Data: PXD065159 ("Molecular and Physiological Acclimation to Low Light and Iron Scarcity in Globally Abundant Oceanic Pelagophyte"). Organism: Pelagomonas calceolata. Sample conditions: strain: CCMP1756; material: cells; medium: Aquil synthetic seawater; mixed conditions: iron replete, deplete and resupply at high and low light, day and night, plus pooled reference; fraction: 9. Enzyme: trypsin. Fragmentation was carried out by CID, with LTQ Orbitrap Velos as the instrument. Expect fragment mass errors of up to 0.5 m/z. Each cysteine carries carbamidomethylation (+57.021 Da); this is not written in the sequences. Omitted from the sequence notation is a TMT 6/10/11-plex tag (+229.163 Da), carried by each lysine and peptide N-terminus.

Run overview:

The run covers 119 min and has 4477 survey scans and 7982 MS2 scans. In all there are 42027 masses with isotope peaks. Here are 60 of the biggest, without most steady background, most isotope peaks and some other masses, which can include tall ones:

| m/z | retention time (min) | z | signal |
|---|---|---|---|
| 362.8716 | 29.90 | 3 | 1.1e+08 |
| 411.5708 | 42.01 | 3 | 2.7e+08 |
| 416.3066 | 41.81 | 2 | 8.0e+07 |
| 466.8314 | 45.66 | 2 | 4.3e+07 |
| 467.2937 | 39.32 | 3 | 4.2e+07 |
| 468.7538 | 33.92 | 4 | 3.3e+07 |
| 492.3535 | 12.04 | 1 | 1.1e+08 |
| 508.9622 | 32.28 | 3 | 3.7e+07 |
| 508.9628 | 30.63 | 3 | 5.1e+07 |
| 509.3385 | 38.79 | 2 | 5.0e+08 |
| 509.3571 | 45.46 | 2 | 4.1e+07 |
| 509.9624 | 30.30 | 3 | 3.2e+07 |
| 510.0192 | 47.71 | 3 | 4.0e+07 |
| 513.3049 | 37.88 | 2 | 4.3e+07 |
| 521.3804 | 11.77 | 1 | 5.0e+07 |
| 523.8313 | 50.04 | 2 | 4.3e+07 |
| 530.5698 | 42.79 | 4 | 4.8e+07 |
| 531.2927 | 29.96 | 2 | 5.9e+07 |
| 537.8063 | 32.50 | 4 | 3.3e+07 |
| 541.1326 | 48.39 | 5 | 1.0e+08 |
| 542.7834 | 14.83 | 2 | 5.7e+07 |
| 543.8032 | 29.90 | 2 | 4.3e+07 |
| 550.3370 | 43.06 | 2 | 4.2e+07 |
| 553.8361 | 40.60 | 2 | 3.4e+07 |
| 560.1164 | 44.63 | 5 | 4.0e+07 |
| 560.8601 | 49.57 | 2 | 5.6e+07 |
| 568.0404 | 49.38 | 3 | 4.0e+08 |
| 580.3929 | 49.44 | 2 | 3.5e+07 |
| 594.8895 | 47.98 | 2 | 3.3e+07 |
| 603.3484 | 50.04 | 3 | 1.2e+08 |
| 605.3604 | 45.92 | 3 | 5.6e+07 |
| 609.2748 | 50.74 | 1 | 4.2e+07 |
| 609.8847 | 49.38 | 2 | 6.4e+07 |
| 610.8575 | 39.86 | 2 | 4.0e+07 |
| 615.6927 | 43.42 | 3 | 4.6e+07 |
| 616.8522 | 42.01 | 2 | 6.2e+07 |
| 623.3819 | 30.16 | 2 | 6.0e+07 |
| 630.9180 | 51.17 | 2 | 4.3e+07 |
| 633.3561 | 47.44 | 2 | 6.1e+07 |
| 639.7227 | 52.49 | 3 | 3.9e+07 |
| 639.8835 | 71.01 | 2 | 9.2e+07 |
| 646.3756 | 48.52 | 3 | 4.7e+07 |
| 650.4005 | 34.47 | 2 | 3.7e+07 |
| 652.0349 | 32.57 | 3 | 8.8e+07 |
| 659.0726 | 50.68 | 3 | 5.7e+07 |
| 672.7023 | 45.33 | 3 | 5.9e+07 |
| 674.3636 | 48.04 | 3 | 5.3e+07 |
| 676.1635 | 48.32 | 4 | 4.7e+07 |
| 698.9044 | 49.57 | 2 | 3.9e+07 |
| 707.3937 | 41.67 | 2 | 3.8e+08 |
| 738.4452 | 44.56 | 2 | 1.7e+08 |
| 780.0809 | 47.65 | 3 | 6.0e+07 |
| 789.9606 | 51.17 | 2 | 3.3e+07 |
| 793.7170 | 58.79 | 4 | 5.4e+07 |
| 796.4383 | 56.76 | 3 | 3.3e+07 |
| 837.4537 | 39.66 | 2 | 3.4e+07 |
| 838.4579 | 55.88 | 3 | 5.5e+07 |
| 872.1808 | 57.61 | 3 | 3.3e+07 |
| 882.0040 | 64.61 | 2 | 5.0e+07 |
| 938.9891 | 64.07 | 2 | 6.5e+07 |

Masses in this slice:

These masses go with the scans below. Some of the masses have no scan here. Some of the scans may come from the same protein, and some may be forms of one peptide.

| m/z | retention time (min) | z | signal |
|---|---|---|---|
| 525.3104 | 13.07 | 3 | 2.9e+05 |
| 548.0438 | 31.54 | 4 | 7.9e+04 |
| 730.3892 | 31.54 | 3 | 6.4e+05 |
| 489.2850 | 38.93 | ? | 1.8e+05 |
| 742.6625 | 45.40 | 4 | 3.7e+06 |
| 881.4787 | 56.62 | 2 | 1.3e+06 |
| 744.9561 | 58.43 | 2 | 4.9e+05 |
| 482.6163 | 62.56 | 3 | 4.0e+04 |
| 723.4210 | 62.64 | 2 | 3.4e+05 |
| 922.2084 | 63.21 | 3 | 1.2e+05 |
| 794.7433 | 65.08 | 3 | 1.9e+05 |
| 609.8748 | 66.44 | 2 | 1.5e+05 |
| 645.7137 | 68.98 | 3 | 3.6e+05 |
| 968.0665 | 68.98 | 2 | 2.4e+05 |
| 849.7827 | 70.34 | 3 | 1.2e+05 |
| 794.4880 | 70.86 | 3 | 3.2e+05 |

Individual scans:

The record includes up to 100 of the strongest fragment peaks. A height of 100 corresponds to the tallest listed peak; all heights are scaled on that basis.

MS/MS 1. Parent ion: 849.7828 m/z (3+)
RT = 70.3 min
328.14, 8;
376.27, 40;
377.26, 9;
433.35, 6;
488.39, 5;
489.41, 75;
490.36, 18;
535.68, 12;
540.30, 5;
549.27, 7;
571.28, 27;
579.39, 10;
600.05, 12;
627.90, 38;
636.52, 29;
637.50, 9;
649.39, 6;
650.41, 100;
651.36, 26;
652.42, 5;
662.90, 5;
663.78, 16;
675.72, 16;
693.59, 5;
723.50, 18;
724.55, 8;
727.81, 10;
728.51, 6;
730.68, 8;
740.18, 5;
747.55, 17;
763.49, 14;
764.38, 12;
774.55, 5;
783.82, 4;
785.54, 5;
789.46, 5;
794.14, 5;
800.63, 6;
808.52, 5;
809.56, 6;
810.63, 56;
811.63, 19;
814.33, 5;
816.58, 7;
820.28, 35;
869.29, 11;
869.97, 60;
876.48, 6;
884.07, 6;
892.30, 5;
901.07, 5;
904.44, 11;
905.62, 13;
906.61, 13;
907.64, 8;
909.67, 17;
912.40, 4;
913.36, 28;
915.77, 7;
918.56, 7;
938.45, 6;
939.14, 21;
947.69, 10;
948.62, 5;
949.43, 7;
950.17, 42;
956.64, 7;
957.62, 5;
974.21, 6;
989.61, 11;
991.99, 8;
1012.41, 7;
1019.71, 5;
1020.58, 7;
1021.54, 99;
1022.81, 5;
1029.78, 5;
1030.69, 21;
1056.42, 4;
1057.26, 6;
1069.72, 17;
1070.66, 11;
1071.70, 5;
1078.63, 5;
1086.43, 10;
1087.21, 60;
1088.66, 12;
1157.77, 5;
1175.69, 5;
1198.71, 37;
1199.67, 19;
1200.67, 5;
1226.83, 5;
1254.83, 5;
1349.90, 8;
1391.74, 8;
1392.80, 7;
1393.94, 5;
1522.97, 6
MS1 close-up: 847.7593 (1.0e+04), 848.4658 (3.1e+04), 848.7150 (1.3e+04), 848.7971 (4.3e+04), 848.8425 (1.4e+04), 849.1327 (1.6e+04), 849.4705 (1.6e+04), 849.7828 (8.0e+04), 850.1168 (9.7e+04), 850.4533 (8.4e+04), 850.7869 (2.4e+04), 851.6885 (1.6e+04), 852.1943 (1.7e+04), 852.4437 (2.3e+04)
Candidates:
#1 FSDAPPPQEPDDLVSSFLK (confident)
Protein: FHA domain-containing protein (PECAL_4P05810, A0A8J2X0C4)
Ion assignments: y1 at 376.27 | y2 at 489.41 | y2 13C at 490.36 | b3 at 579.39 | b9(2+) at 600.05 | y3 at 636.52 | y3 13C at 637.50 | b4 at 650.41 | b4 13C at 651.36 | y10(2+) at 675.72 | y4 at 723.50 | y4 13C at 724.55 | y11(2+) at 740.18 | b5 at 747.55 | b12(2+) at 763.49 | y5 at 810.63 | y5 13C at 811.63 | b13(2+) at 820.28 | y14(2+) at 901.07 | y6 at 909.67 | b15(2+) at 913.36 | b16-H2O(2+) at 947.69 | b16(2+) at 956.64 | y7 at 1022.81 | b8 at 1069.72 | b8 13C at 1070.66 | y18(2+) or b18(2+) at 1086.43 | b9 at 1198.71 | b9 13C at 1199.67 | y10 at 1349.90

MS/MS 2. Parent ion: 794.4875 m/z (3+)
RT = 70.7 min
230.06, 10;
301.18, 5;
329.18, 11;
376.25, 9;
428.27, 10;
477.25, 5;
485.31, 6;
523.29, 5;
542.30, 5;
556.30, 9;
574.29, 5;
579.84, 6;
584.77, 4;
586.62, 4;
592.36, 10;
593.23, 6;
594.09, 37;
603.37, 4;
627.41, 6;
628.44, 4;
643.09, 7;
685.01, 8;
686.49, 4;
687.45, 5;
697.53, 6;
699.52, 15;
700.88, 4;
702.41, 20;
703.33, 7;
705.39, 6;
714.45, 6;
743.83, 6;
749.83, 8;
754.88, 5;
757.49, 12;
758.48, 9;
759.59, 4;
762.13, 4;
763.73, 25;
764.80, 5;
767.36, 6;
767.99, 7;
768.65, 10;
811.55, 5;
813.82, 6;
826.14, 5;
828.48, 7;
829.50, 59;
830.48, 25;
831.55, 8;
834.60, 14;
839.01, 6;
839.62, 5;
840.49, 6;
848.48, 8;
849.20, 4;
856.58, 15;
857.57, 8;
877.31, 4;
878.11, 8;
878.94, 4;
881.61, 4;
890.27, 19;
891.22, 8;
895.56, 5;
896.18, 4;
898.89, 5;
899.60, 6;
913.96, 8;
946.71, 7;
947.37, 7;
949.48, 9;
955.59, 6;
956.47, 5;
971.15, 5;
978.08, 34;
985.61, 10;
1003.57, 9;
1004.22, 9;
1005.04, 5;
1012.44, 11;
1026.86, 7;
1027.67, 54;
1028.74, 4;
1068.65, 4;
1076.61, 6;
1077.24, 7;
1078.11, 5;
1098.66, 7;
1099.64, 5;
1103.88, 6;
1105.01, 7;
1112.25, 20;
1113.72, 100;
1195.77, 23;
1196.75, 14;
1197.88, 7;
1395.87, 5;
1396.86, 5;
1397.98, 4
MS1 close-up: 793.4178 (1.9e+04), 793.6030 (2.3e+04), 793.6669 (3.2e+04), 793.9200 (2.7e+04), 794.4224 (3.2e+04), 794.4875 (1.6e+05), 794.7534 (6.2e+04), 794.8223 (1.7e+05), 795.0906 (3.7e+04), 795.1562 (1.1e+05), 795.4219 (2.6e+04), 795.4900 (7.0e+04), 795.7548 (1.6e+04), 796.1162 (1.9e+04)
Candidates:
#1 VVGAASDKPLEVATLLLAR (confident)
Protein: Uncharacterized protein (PECAL_3P01290, A0A8J2WWI0)
Ion assignments: b1 at 329.18 | b2 at 428.27 | b3 at 485.31 | b4 at 556.30 | b8(2+) at 594.09 | b5 at 627.41 | y6 at 686.49 | b6 at 714.45 | y7 at 757.49 | b11(2+) at 763.73 | b7 at 829.50 | b7 13C at 830.48 | y13(2+) at 834.60 | b13(2+) at 848.48 | y8 at 856.58 | y8 13C at 857.57 | y14(2+) at 878.11 | b14-H2O(2+) at 890.27 | y16(2+) at 949.48 | b15(2+) at 955.59 | y17(2+) at 978.08 | y9 at 985.61 | b16-NH3(2+) or b16-H2O(2+) at 1003.57 | b16(2+) at 1012.44 | b17(2+) at 1068.65 | y10 at 1098.66 | y10 13C at 1099.64 | y11 at 1195.77 | y11 13C at 1196.75 | b10 at 1396.86 | b10 13C at 1397.98

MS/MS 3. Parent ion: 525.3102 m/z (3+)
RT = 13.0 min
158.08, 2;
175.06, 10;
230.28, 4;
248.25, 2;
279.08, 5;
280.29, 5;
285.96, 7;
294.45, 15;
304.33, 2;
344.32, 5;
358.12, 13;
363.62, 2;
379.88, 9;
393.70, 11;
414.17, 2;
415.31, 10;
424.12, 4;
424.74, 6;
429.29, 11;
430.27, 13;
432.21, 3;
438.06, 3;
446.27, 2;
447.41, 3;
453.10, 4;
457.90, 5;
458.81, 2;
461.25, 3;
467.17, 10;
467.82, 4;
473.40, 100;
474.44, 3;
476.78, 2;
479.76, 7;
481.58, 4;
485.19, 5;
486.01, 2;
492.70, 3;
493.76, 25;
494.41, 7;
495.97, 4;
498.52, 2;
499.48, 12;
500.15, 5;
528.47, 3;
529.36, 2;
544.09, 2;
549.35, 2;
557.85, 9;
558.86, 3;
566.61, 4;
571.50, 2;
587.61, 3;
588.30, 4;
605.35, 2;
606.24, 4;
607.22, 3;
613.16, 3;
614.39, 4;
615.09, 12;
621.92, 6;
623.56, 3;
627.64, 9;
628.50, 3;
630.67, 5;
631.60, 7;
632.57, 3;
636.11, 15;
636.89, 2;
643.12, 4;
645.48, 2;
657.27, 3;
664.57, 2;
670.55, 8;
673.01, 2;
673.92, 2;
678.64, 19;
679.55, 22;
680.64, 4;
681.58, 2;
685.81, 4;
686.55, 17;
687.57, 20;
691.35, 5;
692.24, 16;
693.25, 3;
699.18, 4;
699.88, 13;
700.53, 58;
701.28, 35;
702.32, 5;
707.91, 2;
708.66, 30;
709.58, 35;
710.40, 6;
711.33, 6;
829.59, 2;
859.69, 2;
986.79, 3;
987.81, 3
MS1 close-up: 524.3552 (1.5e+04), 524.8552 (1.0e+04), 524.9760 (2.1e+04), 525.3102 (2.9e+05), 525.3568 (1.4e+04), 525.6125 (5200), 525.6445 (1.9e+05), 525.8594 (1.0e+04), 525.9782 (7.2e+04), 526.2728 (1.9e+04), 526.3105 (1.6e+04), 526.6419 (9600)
Candidates:
#1 KQAAEQRER (confident)
Protein: Uncharacterized protein (PCAL00307_LOCUS7247, A0A7S4E5T9)
Ion assignments: y1 at 175.06 | b1(2+) or y4(2+) at 294.45 | b2(2+) at 358.12 | b3(2+) at 393.70 | b4(2+) at 429.29 | y7(2+) at 430.27 | b5(2+) at 493.76 | b6(2+) at 557.85 | y4 at 588.30 | b7(2+) at 636.11 | a2 at 687.57 | b8(2+) at 700.53

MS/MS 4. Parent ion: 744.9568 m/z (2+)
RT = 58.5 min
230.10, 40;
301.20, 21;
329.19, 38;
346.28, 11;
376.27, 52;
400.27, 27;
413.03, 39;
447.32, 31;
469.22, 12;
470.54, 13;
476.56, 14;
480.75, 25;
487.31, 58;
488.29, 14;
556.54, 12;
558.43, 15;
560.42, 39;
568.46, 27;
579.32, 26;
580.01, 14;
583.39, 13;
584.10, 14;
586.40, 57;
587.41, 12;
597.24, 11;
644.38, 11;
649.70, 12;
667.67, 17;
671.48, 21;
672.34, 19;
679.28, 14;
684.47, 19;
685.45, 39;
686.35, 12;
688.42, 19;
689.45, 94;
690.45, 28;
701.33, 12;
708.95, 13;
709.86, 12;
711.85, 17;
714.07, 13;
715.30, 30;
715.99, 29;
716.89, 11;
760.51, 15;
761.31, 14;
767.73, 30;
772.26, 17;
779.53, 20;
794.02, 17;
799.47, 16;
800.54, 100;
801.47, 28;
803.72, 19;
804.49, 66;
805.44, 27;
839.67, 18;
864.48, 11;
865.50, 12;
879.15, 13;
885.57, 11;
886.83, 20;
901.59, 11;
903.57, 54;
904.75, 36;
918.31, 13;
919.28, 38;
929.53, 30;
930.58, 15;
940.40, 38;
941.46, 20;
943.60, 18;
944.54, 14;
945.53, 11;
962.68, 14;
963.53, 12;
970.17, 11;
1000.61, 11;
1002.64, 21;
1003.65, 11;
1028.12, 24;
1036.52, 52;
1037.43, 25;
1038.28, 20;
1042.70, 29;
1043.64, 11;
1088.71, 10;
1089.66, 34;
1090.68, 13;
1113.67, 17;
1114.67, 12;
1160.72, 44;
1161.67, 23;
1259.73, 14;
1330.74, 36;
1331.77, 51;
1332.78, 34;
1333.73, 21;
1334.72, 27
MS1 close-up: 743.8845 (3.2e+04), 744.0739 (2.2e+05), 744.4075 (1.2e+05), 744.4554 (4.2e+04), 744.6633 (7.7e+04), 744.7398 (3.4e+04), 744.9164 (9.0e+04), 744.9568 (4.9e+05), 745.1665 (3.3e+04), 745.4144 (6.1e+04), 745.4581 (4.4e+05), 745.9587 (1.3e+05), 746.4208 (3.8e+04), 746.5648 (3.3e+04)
Candidates:
#1 VASVVDELAK (confident)
Protein: Uncharacterized protein (PECAL_3P01290, A0A8J2WWI0)
Ion assignments: a1 at 301.20 | b1 at 329.19 | y1 at 376.27 | b2 at 400.27 | y2 at 447.32 | b3-H2O at 469.22 | b3 at 487.31 | b3 13C at 488.29 | a4 at 558.43 | y3 at 560.42 | b4-H2O at 568.46 | b4 at 586.40 | b4 13C at 587.41 | y4-H2O at 671.48 | b5 at 685.45 | b5 13C at 686.35 | y4 at 689.45 | y4 13C at 690.45 | b6 at 800.54 | b6 13C at 801.47 | y5 at 804.49 | y5 13C at 805.44 | y6-H2O at 885.57 | y6 at 903.57 | y6 13C at 904.75 | b7 at 929.53 | b7 13C at 930.58 | y7 at 1002.64 | y7 13C at 1003.65 | b8 at 1042.70 | b8 13C at 1043.64 | y8 at 1089.66 | y8 13C at 1090.68 | b9 at 1113.67 | b9 13C at 1114.67 | y9 at 1160.72 | y9 13C at 1161.67

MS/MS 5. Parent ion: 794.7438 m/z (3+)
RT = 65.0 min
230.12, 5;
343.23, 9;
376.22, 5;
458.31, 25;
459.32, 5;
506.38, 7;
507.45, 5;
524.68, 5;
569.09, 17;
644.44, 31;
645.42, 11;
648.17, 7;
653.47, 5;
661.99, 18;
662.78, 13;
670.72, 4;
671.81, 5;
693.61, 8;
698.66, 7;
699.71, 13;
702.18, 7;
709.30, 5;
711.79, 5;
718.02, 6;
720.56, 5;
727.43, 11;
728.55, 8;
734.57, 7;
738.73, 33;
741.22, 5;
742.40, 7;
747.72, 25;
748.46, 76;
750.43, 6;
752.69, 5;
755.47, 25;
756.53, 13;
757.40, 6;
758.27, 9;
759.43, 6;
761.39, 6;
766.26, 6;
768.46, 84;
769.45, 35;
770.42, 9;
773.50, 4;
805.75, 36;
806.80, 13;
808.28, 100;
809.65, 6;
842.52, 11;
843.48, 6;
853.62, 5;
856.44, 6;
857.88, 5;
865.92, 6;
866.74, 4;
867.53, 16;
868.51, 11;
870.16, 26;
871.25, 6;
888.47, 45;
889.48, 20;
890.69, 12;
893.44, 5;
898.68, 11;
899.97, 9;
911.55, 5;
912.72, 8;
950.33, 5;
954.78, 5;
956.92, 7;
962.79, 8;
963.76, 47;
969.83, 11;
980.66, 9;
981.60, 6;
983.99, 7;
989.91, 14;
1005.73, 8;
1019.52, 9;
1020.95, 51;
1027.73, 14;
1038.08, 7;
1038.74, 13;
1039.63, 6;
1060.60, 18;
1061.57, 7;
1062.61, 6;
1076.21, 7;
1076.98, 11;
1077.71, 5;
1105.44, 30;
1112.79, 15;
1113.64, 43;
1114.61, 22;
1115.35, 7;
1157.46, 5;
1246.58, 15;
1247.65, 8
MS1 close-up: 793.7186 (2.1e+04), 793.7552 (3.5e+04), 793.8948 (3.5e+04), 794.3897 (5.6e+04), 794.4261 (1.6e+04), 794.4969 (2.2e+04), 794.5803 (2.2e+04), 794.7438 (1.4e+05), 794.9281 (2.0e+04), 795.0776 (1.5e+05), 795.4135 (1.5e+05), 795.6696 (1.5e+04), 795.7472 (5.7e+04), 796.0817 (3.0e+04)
Candidates:
#1 IYFDVLRGEGDDEGELLGR (confident)
Protein: FHA domain-containing protein (PECAL_4P05810, A0A8J2X0C4)
Ion assignments: b1 at 343.23 | y4 at 458.31 | y4 13C at 459.32 | b2 at 506.38 | b7(2+) at 569.09 | y6 at 644.44 | y6 13C at 645.42 | b3 at 653.47 | b9(2+) at 661.99 | b4-H2O at 750.43 | y7-H2O at 755.47 | y7-H2O 13C at 756.53 | y14(2+) at 758.27 | b4 at 768.46 | b4 13C at 769.45 | y7 at 773.50 | b12(2+) at 805.75 | y15(2+) at 808.28 | b5 at 867.53 | b5 13C at 868.51 | b13(2+) at 870.16 | y8 at 888.47 | y8 13C at 889.48 | b14(2+) at 898.68 | b6 at 980.66 | b6 13C at 981.60 | b16(2+) at 1019.52 | y18(2+) at 1020.95 | y10 at 1060.60 | y10 13C at 1061.57 | b17(2+) at 1076.21 | y12 at 1246.58 | y12 13C at 1247.65

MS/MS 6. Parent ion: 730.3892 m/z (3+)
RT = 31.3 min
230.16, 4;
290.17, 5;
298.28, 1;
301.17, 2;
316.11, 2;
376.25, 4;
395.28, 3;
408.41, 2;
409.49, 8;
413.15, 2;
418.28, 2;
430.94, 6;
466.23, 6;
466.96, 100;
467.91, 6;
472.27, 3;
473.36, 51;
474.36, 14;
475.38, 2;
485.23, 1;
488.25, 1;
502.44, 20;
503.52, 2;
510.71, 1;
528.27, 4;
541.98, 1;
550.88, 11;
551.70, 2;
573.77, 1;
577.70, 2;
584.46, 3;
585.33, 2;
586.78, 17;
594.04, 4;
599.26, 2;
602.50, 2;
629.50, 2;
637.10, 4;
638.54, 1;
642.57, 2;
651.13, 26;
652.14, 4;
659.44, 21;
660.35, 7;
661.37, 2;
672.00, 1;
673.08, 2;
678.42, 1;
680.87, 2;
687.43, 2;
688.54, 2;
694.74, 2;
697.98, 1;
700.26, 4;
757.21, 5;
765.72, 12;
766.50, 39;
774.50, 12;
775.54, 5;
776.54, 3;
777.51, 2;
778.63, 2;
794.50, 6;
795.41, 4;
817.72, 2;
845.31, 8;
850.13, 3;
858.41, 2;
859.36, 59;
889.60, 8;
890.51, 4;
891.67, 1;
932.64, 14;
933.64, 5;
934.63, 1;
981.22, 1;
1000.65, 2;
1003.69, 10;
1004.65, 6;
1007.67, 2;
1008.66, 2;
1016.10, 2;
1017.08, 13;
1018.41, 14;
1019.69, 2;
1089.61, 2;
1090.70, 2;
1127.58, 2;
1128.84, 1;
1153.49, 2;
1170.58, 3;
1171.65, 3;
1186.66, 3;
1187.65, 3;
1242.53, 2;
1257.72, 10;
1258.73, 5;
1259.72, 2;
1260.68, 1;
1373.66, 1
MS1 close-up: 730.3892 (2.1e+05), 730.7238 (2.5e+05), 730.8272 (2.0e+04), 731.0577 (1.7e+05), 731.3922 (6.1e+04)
Candidates:
#1 KTEDAPAEDDGEPK (confident)
Protein: HMG box domain-containing protein (PECAL_6P18990, A0A8J2T364)
Ion assignments: y1 at 376.25 | b3(2+) at 409.49 | b4(2+) at 466.96 | y2 at 473.36 | y2 13C at 474.36 | b5(2+) at 502.44 | b6(2+) at 550.88 | y3-H2O at 584.46 | b7(2+) at 586.78 | y9(2+) at 594.04 | b8(2+) at 651.13 | y4 at 659.44 | y4 13C at 660.35 | b10(2+) at 765.72 | y5 at 774.50 | y5 13C at 775.54 | b11(2+) at 794.50 | b12(2+) at 859.36 | y6 at 889.60 | y6 13C at 890.51 | b4 at 932.64 | b4 13C at 933.64 | b5 at 1003.69 | b5 13C at 1004.65 | y7 at 1018.41 | y8 at 1089.61 | y8 13C at 1090.70 | y9 at 1186.66 | y9 13C at 1187.65 | y10 at 1257.72 | y10 13C at 1258.73

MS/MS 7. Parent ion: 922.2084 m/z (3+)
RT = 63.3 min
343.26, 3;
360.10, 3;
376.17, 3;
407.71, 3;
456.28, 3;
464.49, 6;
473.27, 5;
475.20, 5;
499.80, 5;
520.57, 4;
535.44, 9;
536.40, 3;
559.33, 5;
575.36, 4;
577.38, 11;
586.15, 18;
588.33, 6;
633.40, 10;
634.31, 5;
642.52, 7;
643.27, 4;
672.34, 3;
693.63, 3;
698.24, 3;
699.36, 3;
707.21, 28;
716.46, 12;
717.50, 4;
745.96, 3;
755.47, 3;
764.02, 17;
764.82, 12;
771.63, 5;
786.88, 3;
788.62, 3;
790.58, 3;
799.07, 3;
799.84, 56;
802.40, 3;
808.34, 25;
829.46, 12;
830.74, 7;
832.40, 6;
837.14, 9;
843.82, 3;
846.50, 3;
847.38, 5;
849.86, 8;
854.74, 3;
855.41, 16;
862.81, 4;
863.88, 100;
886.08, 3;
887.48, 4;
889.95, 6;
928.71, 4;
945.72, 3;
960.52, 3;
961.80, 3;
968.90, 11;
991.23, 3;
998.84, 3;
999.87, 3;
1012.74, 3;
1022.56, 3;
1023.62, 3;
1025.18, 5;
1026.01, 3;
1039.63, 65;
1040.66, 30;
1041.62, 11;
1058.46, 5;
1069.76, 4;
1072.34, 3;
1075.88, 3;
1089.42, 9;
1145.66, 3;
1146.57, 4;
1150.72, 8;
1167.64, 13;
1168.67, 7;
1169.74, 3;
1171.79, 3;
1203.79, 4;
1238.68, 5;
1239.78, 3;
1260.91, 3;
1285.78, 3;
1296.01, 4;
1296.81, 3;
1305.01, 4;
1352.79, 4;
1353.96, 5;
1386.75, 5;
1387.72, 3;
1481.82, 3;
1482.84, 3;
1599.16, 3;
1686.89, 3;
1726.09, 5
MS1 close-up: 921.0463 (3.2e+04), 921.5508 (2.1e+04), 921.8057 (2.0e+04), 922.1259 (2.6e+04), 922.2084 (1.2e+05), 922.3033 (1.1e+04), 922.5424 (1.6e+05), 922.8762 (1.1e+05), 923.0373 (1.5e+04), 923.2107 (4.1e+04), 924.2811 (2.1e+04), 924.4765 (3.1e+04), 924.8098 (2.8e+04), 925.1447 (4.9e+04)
Candidates:
#1 NKIIAATIENAQPILQIDNAR (confident)
Protein: Keratin, type I cytoskeletal 16 (KRT16, P08779, Homo sapiens) (or a close relative), a common contaminant
Ion assignments: y3 at 360.10 | y4 at 475.20 | b6(2+) at 535.44 | b7(2+) at 586.15 | y5 at 588.33 | b8-H2O(2+) at 633.40 | b9(2+) at 707.21 | y6 at 716.46 | y6 13C at 717.50 | b10(2+) at 764.02 | b11(2+) at 799.84 | y7 at 829.46 | b12(2+) at 863.88 | b14(2+) at 968.90 | b5 at 998.84 | b15(2+) at 1025.18 | y9 at 1039.63 | y9 13C at 1040.66 | b6 at 1069.76 | b16(2+) at 1089.42 | y10 at 1167.64 | y10 13C at 1168.67 | y11 at 1238.68 | y11 13C at 1239.78 | b20(2+) at 1296.01 | y12 at 1352.79 | y13 at 1481.82 | y13 13C at 1482.84 | b12 at 1726.09

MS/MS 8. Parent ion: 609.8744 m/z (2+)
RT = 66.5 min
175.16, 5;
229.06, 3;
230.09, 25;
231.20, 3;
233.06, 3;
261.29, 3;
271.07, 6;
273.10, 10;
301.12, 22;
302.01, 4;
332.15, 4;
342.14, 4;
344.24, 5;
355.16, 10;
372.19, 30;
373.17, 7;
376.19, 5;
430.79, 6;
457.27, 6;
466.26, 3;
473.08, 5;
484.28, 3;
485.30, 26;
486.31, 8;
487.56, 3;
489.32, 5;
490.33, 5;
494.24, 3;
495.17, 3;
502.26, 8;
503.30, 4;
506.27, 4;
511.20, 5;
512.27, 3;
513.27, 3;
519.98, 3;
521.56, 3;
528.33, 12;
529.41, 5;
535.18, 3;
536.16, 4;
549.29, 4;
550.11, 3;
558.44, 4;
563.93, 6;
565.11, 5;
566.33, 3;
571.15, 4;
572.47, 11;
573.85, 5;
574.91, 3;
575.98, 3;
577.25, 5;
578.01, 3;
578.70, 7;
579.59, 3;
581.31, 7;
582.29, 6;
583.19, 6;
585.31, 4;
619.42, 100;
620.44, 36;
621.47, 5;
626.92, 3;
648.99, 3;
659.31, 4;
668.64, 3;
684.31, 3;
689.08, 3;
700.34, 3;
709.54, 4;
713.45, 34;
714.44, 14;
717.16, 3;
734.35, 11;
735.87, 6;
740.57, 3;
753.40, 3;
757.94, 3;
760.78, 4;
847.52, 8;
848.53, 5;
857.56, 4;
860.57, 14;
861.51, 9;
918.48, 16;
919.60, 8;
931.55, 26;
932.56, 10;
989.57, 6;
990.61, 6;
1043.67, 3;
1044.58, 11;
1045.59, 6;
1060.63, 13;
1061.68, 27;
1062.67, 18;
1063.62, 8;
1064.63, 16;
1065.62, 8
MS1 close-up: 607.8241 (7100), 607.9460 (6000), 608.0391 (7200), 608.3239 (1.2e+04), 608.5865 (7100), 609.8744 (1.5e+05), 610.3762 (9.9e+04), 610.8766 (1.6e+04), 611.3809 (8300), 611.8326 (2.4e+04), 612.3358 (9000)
Candidates:
#1 AALDLFALR (confident)
Protein: Exonuclease domain-containing protein (PECAL_4P20330, A0A8J2SQC2)
Ion assignments: y1 at 175.16 | a1 at 273.10 | b1 at 301.12 | y3-NH3 at 342.14 | a2 at 344.24 | b2-NH3 at 355.16 | b2 at 372.19 | b2 13C at 373.17 | a3 at 457.27 | b3 at 485.30 | b3 13C at 486.31 | y4 at 506.27 | y5 at 619.42 | y5 13C at 620.44 | b5 at 713.45 | b5 13C at 714.44 | y6 at 734.35 | y7 at 847.52 | y7 13C at 848.53 | b6 at 860.57 | b6 13C at 861.51 | y8 at 918.48 | y8 13C at 919.60 | b7 at 931.55 | b7 13C at 932.56 | b8 at 1044.58 | b8 13C at 1045.59

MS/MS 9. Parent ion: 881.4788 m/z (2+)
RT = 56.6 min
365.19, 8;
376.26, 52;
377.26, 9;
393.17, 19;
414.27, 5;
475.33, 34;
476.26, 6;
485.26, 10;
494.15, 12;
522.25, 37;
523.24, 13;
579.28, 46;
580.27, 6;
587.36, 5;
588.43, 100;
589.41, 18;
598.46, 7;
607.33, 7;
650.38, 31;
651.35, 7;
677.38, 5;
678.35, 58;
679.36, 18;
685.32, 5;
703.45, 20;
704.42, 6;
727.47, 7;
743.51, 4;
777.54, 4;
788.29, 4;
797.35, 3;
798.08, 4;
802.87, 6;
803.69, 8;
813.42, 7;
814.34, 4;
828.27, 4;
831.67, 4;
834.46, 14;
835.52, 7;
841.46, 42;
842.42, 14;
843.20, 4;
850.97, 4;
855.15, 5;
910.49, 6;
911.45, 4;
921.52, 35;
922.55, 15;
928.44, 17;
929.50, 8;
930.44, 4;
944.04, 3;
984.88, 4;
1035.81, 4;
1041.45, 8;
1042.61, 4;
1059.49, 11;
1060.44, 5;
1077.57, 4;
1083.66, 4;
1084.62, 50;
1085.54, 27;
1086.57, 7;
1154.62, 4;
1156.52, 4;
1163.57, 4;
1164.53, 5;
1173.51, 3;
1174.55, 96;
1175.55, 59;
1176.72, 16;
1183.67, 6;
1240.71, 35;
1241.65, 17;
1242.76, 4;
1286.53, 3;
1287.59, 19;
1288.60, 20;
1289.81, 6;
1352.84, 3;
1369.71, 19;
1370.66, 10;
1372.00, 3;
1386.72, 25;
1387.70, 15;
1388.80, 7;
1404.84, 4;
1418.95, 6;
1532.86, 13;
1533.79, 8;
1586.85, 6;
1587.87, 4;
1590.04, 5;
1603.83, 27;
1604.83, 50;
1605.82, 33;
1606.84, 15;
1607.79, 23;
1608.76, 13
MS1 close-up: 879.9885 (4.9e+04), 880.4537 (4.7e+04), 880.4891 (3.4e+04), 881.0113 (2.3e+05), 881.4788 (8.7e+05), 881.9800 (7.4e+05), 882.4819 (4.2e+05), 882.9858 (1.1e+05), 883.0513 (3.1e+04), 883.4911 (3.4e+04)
Candidates:
#1 YEGVYSMDIVK (confident)
Protein: Uncharacterized protein (PECAL_2P26930, A0A8J2X0P6)
Ion assignments: a1 at 365.19 | y1 at 376.26 | y1 13C at 377.26 | b1 at 393.17 | y2 at 475.33 | y2 13C at 476.26 | a2 at 494.15 | b2 at 522.25 | b2 13C at 523.24 | b3 at 579.28 | b3 13C at 580.27 | y3 at 588.43 | y3 13C at 589.41 | a4 at 650.38 | b4 at 678.35 | b4 13C at 679.36 | y4 at 703.45 | y4 13C at 704.42 | a5 at 813.42 | y5 at 834.46 | y5 13C at 835.52 | b5 at 841.46 | b5 13C at 842.42 | b6-H2O at 910.49 | b6-H2O 13C at 911.45 | y6 at 921.52 | y6 13C at 922.55 | b6 at 928.44 | b6 13C at 929.50 | b7-H2O at 1041.45 | b7-H2O 13C at 1042.61 | b7 at 1059.49 | b7 13C at 1060.44 | y7 at 1084.62 | y7 13C at 1085.54 | b8-H2O at 1156.52 | b8 at 1174.55 | b8 13C at 1175.55 | y8 at 1183.67 | y9 at 1240.71 | y9 13C at 1241.65 | b9 at 1287.59 | y10 at 1369.71 | y10 13C at 1370.66 | b10 at 1386.72 | b10 13C at 1387.70

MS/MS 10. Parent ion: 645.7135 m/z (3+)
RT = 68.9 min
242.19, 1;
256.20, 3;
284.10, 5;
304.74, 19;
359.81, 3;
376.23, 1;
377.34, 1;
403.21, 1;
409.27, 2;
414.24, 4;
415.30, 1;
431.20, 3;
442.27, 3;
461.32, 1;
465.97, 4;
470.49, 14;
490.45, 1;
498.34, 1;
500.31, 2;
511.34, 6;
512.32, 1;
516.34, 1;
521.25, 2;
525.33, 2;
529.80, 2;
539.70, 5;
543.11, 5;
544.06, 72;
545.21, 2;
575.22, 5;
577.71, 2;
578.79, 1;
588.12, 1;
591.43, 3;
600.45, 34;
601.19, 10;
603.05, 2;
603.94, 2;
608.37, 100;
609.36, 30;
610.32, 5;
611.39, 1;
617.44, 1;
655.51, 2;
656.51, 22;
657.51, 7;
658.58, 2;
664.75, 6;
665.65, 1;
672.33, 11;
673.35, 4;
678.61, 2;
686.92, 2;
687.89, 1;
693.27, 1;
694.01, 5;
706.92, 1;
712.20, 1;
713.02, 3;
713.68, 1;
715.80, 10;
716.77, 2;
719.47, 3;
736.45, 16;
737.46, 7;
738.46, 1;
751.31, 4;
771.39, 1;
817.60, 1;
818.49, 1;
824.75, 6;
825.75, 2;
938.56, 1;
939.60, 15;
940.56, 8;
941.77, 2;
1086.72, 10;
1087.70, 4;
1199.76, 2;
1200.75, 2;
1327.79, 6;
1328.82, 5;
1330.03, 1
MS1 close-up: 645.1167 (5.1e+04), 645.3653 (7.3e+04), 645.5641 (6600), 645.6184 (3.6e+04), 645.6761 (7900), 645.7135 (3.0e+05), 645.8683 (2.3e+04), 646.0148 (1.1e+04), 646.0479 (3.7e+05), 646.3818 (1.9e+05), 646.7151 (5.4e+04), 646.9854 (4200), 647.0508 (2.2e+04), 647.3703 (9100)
Candidates:
#1 LVTLPADFLQPPPAAR (confident)
Protein: CUE domain-containing protein (PECAL_2P15530, A0A8J2WZU8)
Ion assignments: y5(2+) at 256.20 | y6(2+) at 304.74 | y4 at 414.24 | y4 13C at 415.30 | b2 at 442.27 | b7(2+) at 470.49 | y5 at 511.34 | y5 13C at 512.32 | b3-H2O at 525.33 | b8(2+) at 544.06 | b9(2+) at 600.45 | y6 at 608.37 | y6 13C at 609.36 | b4 at 656.51 | b4 13C at 657.51 | b11(2+) at 713.02 | y7-NH3 at 719.47 | y7 at 736.45 | y7 13C at 737.46 | b7 at 939.60 | b7 13C at 940.56 | b8 at 1086.72 | b8 13C at 1087.70 | b9 at 1199.76 | b9 13C at 1200.75 | b10 at 1327.79 | b10 13C at 1328.82

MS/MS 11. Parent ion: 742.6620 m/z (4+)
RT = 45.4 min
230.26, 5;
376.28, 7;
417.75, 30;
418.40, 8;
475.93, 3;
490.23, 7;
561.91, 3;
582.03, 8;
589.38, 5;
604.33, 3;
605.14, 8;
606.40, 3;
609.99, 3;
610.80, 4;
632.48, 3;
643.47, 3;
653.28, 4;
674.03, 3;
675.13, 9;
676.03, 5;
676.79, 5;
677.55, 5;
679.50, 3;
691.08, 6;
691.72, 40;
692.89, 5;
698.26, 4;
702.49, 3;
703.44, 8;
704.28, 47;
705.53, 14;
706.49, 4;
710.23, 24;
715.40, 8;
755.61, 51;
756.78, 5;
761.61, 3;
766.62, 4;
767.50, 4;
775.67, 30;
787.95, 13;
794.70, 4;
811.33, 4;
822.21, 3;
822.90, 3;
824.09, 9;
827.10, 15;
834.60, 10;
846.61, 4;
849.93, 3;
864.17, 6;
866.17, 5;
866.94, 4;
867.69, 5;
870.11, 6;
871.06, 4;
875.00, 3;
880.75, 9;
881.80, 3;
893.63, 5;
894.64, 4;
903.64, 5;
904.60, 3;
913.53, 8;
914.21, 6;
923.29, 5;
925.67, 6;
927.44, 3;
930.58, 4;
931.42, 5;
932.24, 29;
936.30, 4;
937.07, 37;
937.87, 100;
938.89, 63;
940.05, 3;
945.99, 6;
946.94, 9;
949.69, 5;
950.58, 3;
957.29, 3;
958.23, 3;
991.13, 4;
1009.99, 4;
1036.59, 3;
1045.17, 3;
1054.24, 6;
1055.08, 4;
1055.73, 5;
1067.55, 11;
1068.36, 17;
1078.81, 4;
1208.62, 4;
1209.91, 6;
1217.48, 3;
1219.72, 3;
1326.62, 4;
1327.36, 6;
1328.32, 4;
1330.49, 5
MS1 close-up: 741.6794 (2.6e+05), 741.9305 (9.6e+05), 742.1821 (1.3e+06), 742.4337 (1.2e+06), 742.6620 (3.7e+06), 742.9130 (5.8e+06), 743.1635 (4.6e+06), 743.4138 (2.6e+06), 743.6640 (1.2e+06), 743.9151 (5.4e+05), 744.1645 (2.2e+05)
Candidates:
#1 MEVDTKGESNPIMQDTKK (confident)
Protein: inorganic diphosphatase (PECAL_3P17110, A0A8J2SRR3)
Ion assignments: y1 at 376.28 | y3(2+) at 417.75 | b2 at 490.23 | b3 at 589.38 | y6(2+) at 605.14 | b8(2+) at 675.13 | b4 at 704.28 | y8(2+) or b9-NH3(2+) at 710.23 | y14(3+) at 755.61 | b10(2+) at 775.67 | y15-H2O(3+) at 787.95 | b11(2+) at 824.09 | y16(3+) at 827.10 | y3 at 834.60 | y11(2+) at 875.00 | b12(2+) at 880.75 | y12(2+) at 903.64 | b13-H2O(2+) at 937.07 | y4 at 949.69 | y4 13C at 950.58 | b15(2+) at 1067.55 | y6 at 1208.62 | b7 at 1219.72

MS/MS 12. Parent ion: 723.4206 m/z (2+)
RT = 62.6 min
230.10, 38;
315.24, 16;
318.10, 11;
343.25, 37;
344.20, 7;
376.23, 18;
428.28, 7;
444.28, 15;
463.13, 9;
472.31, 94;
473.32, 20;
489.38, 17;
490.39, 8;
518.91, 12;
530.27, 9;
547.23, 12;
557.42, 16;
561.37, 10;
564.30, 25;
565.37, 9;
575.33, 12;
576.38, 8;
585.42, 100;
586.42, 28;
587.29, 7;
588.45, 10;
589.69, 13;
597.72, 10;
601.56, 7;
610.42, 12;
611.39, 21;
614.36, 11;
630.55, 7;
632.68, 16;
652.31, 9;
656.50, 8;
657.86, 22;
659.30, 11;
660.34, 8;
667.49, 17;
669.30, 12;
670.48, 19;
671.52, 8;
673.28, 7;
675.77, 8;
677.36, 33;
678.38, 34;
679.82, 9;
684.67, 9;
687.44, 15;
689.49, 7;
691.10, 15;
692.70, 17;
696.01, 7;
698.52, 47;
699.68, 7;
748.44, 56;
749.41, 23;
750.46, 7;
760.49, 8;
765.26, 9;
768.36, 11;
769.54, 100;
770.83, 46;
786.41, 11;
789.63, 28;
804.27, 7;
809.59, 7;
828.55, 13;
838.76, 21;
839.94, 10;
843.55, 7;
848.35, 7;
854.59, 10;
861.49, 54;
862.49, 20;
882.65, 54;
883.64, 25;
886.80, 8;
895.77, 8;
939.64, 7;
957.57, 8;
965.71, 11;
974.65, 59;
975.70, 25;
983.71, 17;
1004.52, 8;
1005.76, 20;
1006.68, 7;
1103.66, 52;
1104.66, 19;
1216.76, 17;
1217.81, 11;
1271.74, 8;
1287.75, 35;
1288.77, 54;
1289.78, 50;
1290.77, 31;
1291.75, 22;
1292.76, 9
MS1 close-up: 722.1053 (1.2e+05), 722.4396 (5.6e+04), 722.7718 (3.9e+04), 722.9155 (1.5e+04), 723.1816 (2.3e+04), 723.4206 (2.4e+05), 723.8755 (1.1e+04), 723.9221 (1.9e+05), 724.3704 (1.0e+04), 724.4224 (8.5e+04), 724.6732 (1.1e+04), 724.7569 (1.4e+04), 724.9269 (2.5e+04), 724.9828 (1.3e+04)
Candidates:
#1 LELLAITQCR (confident)
Protein: FHA domain-containing protein (PECAL_4P05810, A0A8J2X0C4)
Ion assignments: a1 at 315.24 | b1 at 343.25 | a2 at 444.28 | y3 at 463.13 | b2 at 472.31 | b2 13C at 473.32 | y4-NH3 at 547.23 | a3 at 557.42 | y4 at 564.30 | y4 13C at 565.37 | b3 at 585.42 | b3 13C at 586.42 | a4 at 670.48 | y5 at 677.36 | b4 at 698.52 | b4 13C at 699.68 | y6 at 748.44 | y6 13C at 749.41 | b5 at 769.54 | y7-H2O at 843.55 | a6 at 854.59 | y7 at 861.49 | y7 13C at 862.49 | b6 at 882.65 | b6 13C at 883.64 | y8-NH3 at 957.57 | b7-H2O at 965.71 | y8 at 974.65 | y8 13C at 975.70 | b7 at 983.71 | y9 at 1103.66 | y9 13C at 1104.66 | b9 at 1271.74

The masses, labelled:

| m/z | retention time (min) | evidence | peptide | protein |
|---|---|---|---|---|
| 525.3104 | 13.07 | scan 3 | KQAAEQRER | Uncharacterized protein (A0A7S4E5T9) |
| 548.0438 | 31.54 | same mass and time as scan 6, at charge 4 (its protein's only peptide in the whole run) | KTEDAPAEDDGEPK | HMG box domain-containing protein (A0A8J2T364) (rests on one peptide) |
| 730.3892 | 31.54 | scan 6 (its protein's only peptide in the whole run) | KTEDAPAEDDGEPK | HMG box domain-containing protein (A0A8J2T364) (rests on one peptide) |
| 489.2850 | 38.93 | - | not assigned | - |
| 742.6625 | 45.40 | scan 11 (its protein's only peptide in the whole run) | MEVDTKGESNPIMQDTKK | inorganic diphosphatase (A0A8J2SRR3) (rests on one peptide) |
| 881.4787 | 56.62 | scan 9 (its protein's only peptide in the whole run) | YEGVYSMDIVK | Uncharacterized protein (A0A8J2X0P6) (rests on one peptide) |
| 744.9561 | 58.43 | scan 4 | VASVVDELAK | Uncharacterized protein (A0A8J2WWI0) |
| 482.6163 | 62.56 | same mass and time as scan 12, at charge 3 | LELLAITQCR | FHA domain-containing protein (A0A8J2X0C4) |
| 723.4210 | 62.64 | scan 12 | LELLAITQCR | FHA domain-containing protein (A0A8J2X0C4) |
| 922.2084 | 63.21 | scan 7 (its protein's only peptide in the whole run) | NKIIAATIENAQPILQIDNAR | KRT16 of Homo sapiens (or a close relative), a contaminant (rests on one peptide) |
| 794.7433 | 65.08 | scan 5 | IYFDVLRGEGDDEGELLGR | FHA domain-containing protein (A0A8J2X0C4) |
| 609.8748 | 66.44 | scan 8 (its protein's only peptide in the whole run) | AALDLFALR | Exonuclease domain-containing protein (A0A8J2SQC2) (rests on one peptide) |
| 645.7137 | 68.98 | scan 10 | LVTLPADFLQPPPAAR | CUE domain-containing protein (A0A8J2WZU8) |
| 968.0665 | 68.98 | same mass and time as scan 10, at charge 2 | LVTLPADFLQPPPAAR | CUE domain-containing protein (A0A8J2WZU8) |
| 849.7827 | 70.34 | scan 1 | FSDAPPPQEPDDLVSSFLK | FHA domain-containing protein (A0A8J2X0C4) |
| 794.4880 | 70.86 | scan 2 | VVGAASDKPLEVATLLLAR | Uncharacterized protein (A0A8J2WWI0) |

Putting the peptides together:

- Scans 1, 5 and 12: 3 peptides of FHA domain-containing protein (PECAL_4P05810, A0A8J2X0C4). These scans cover residues 12-30, 55-73 and 245-254 of its 295 residues.
- Scans 2 and 4: 2 peptides of Uncharacterized protein (PECAL_3P01290, A0A8J2WWI0). These scans cover residues 243-252 and 310-328 of its 971 residues.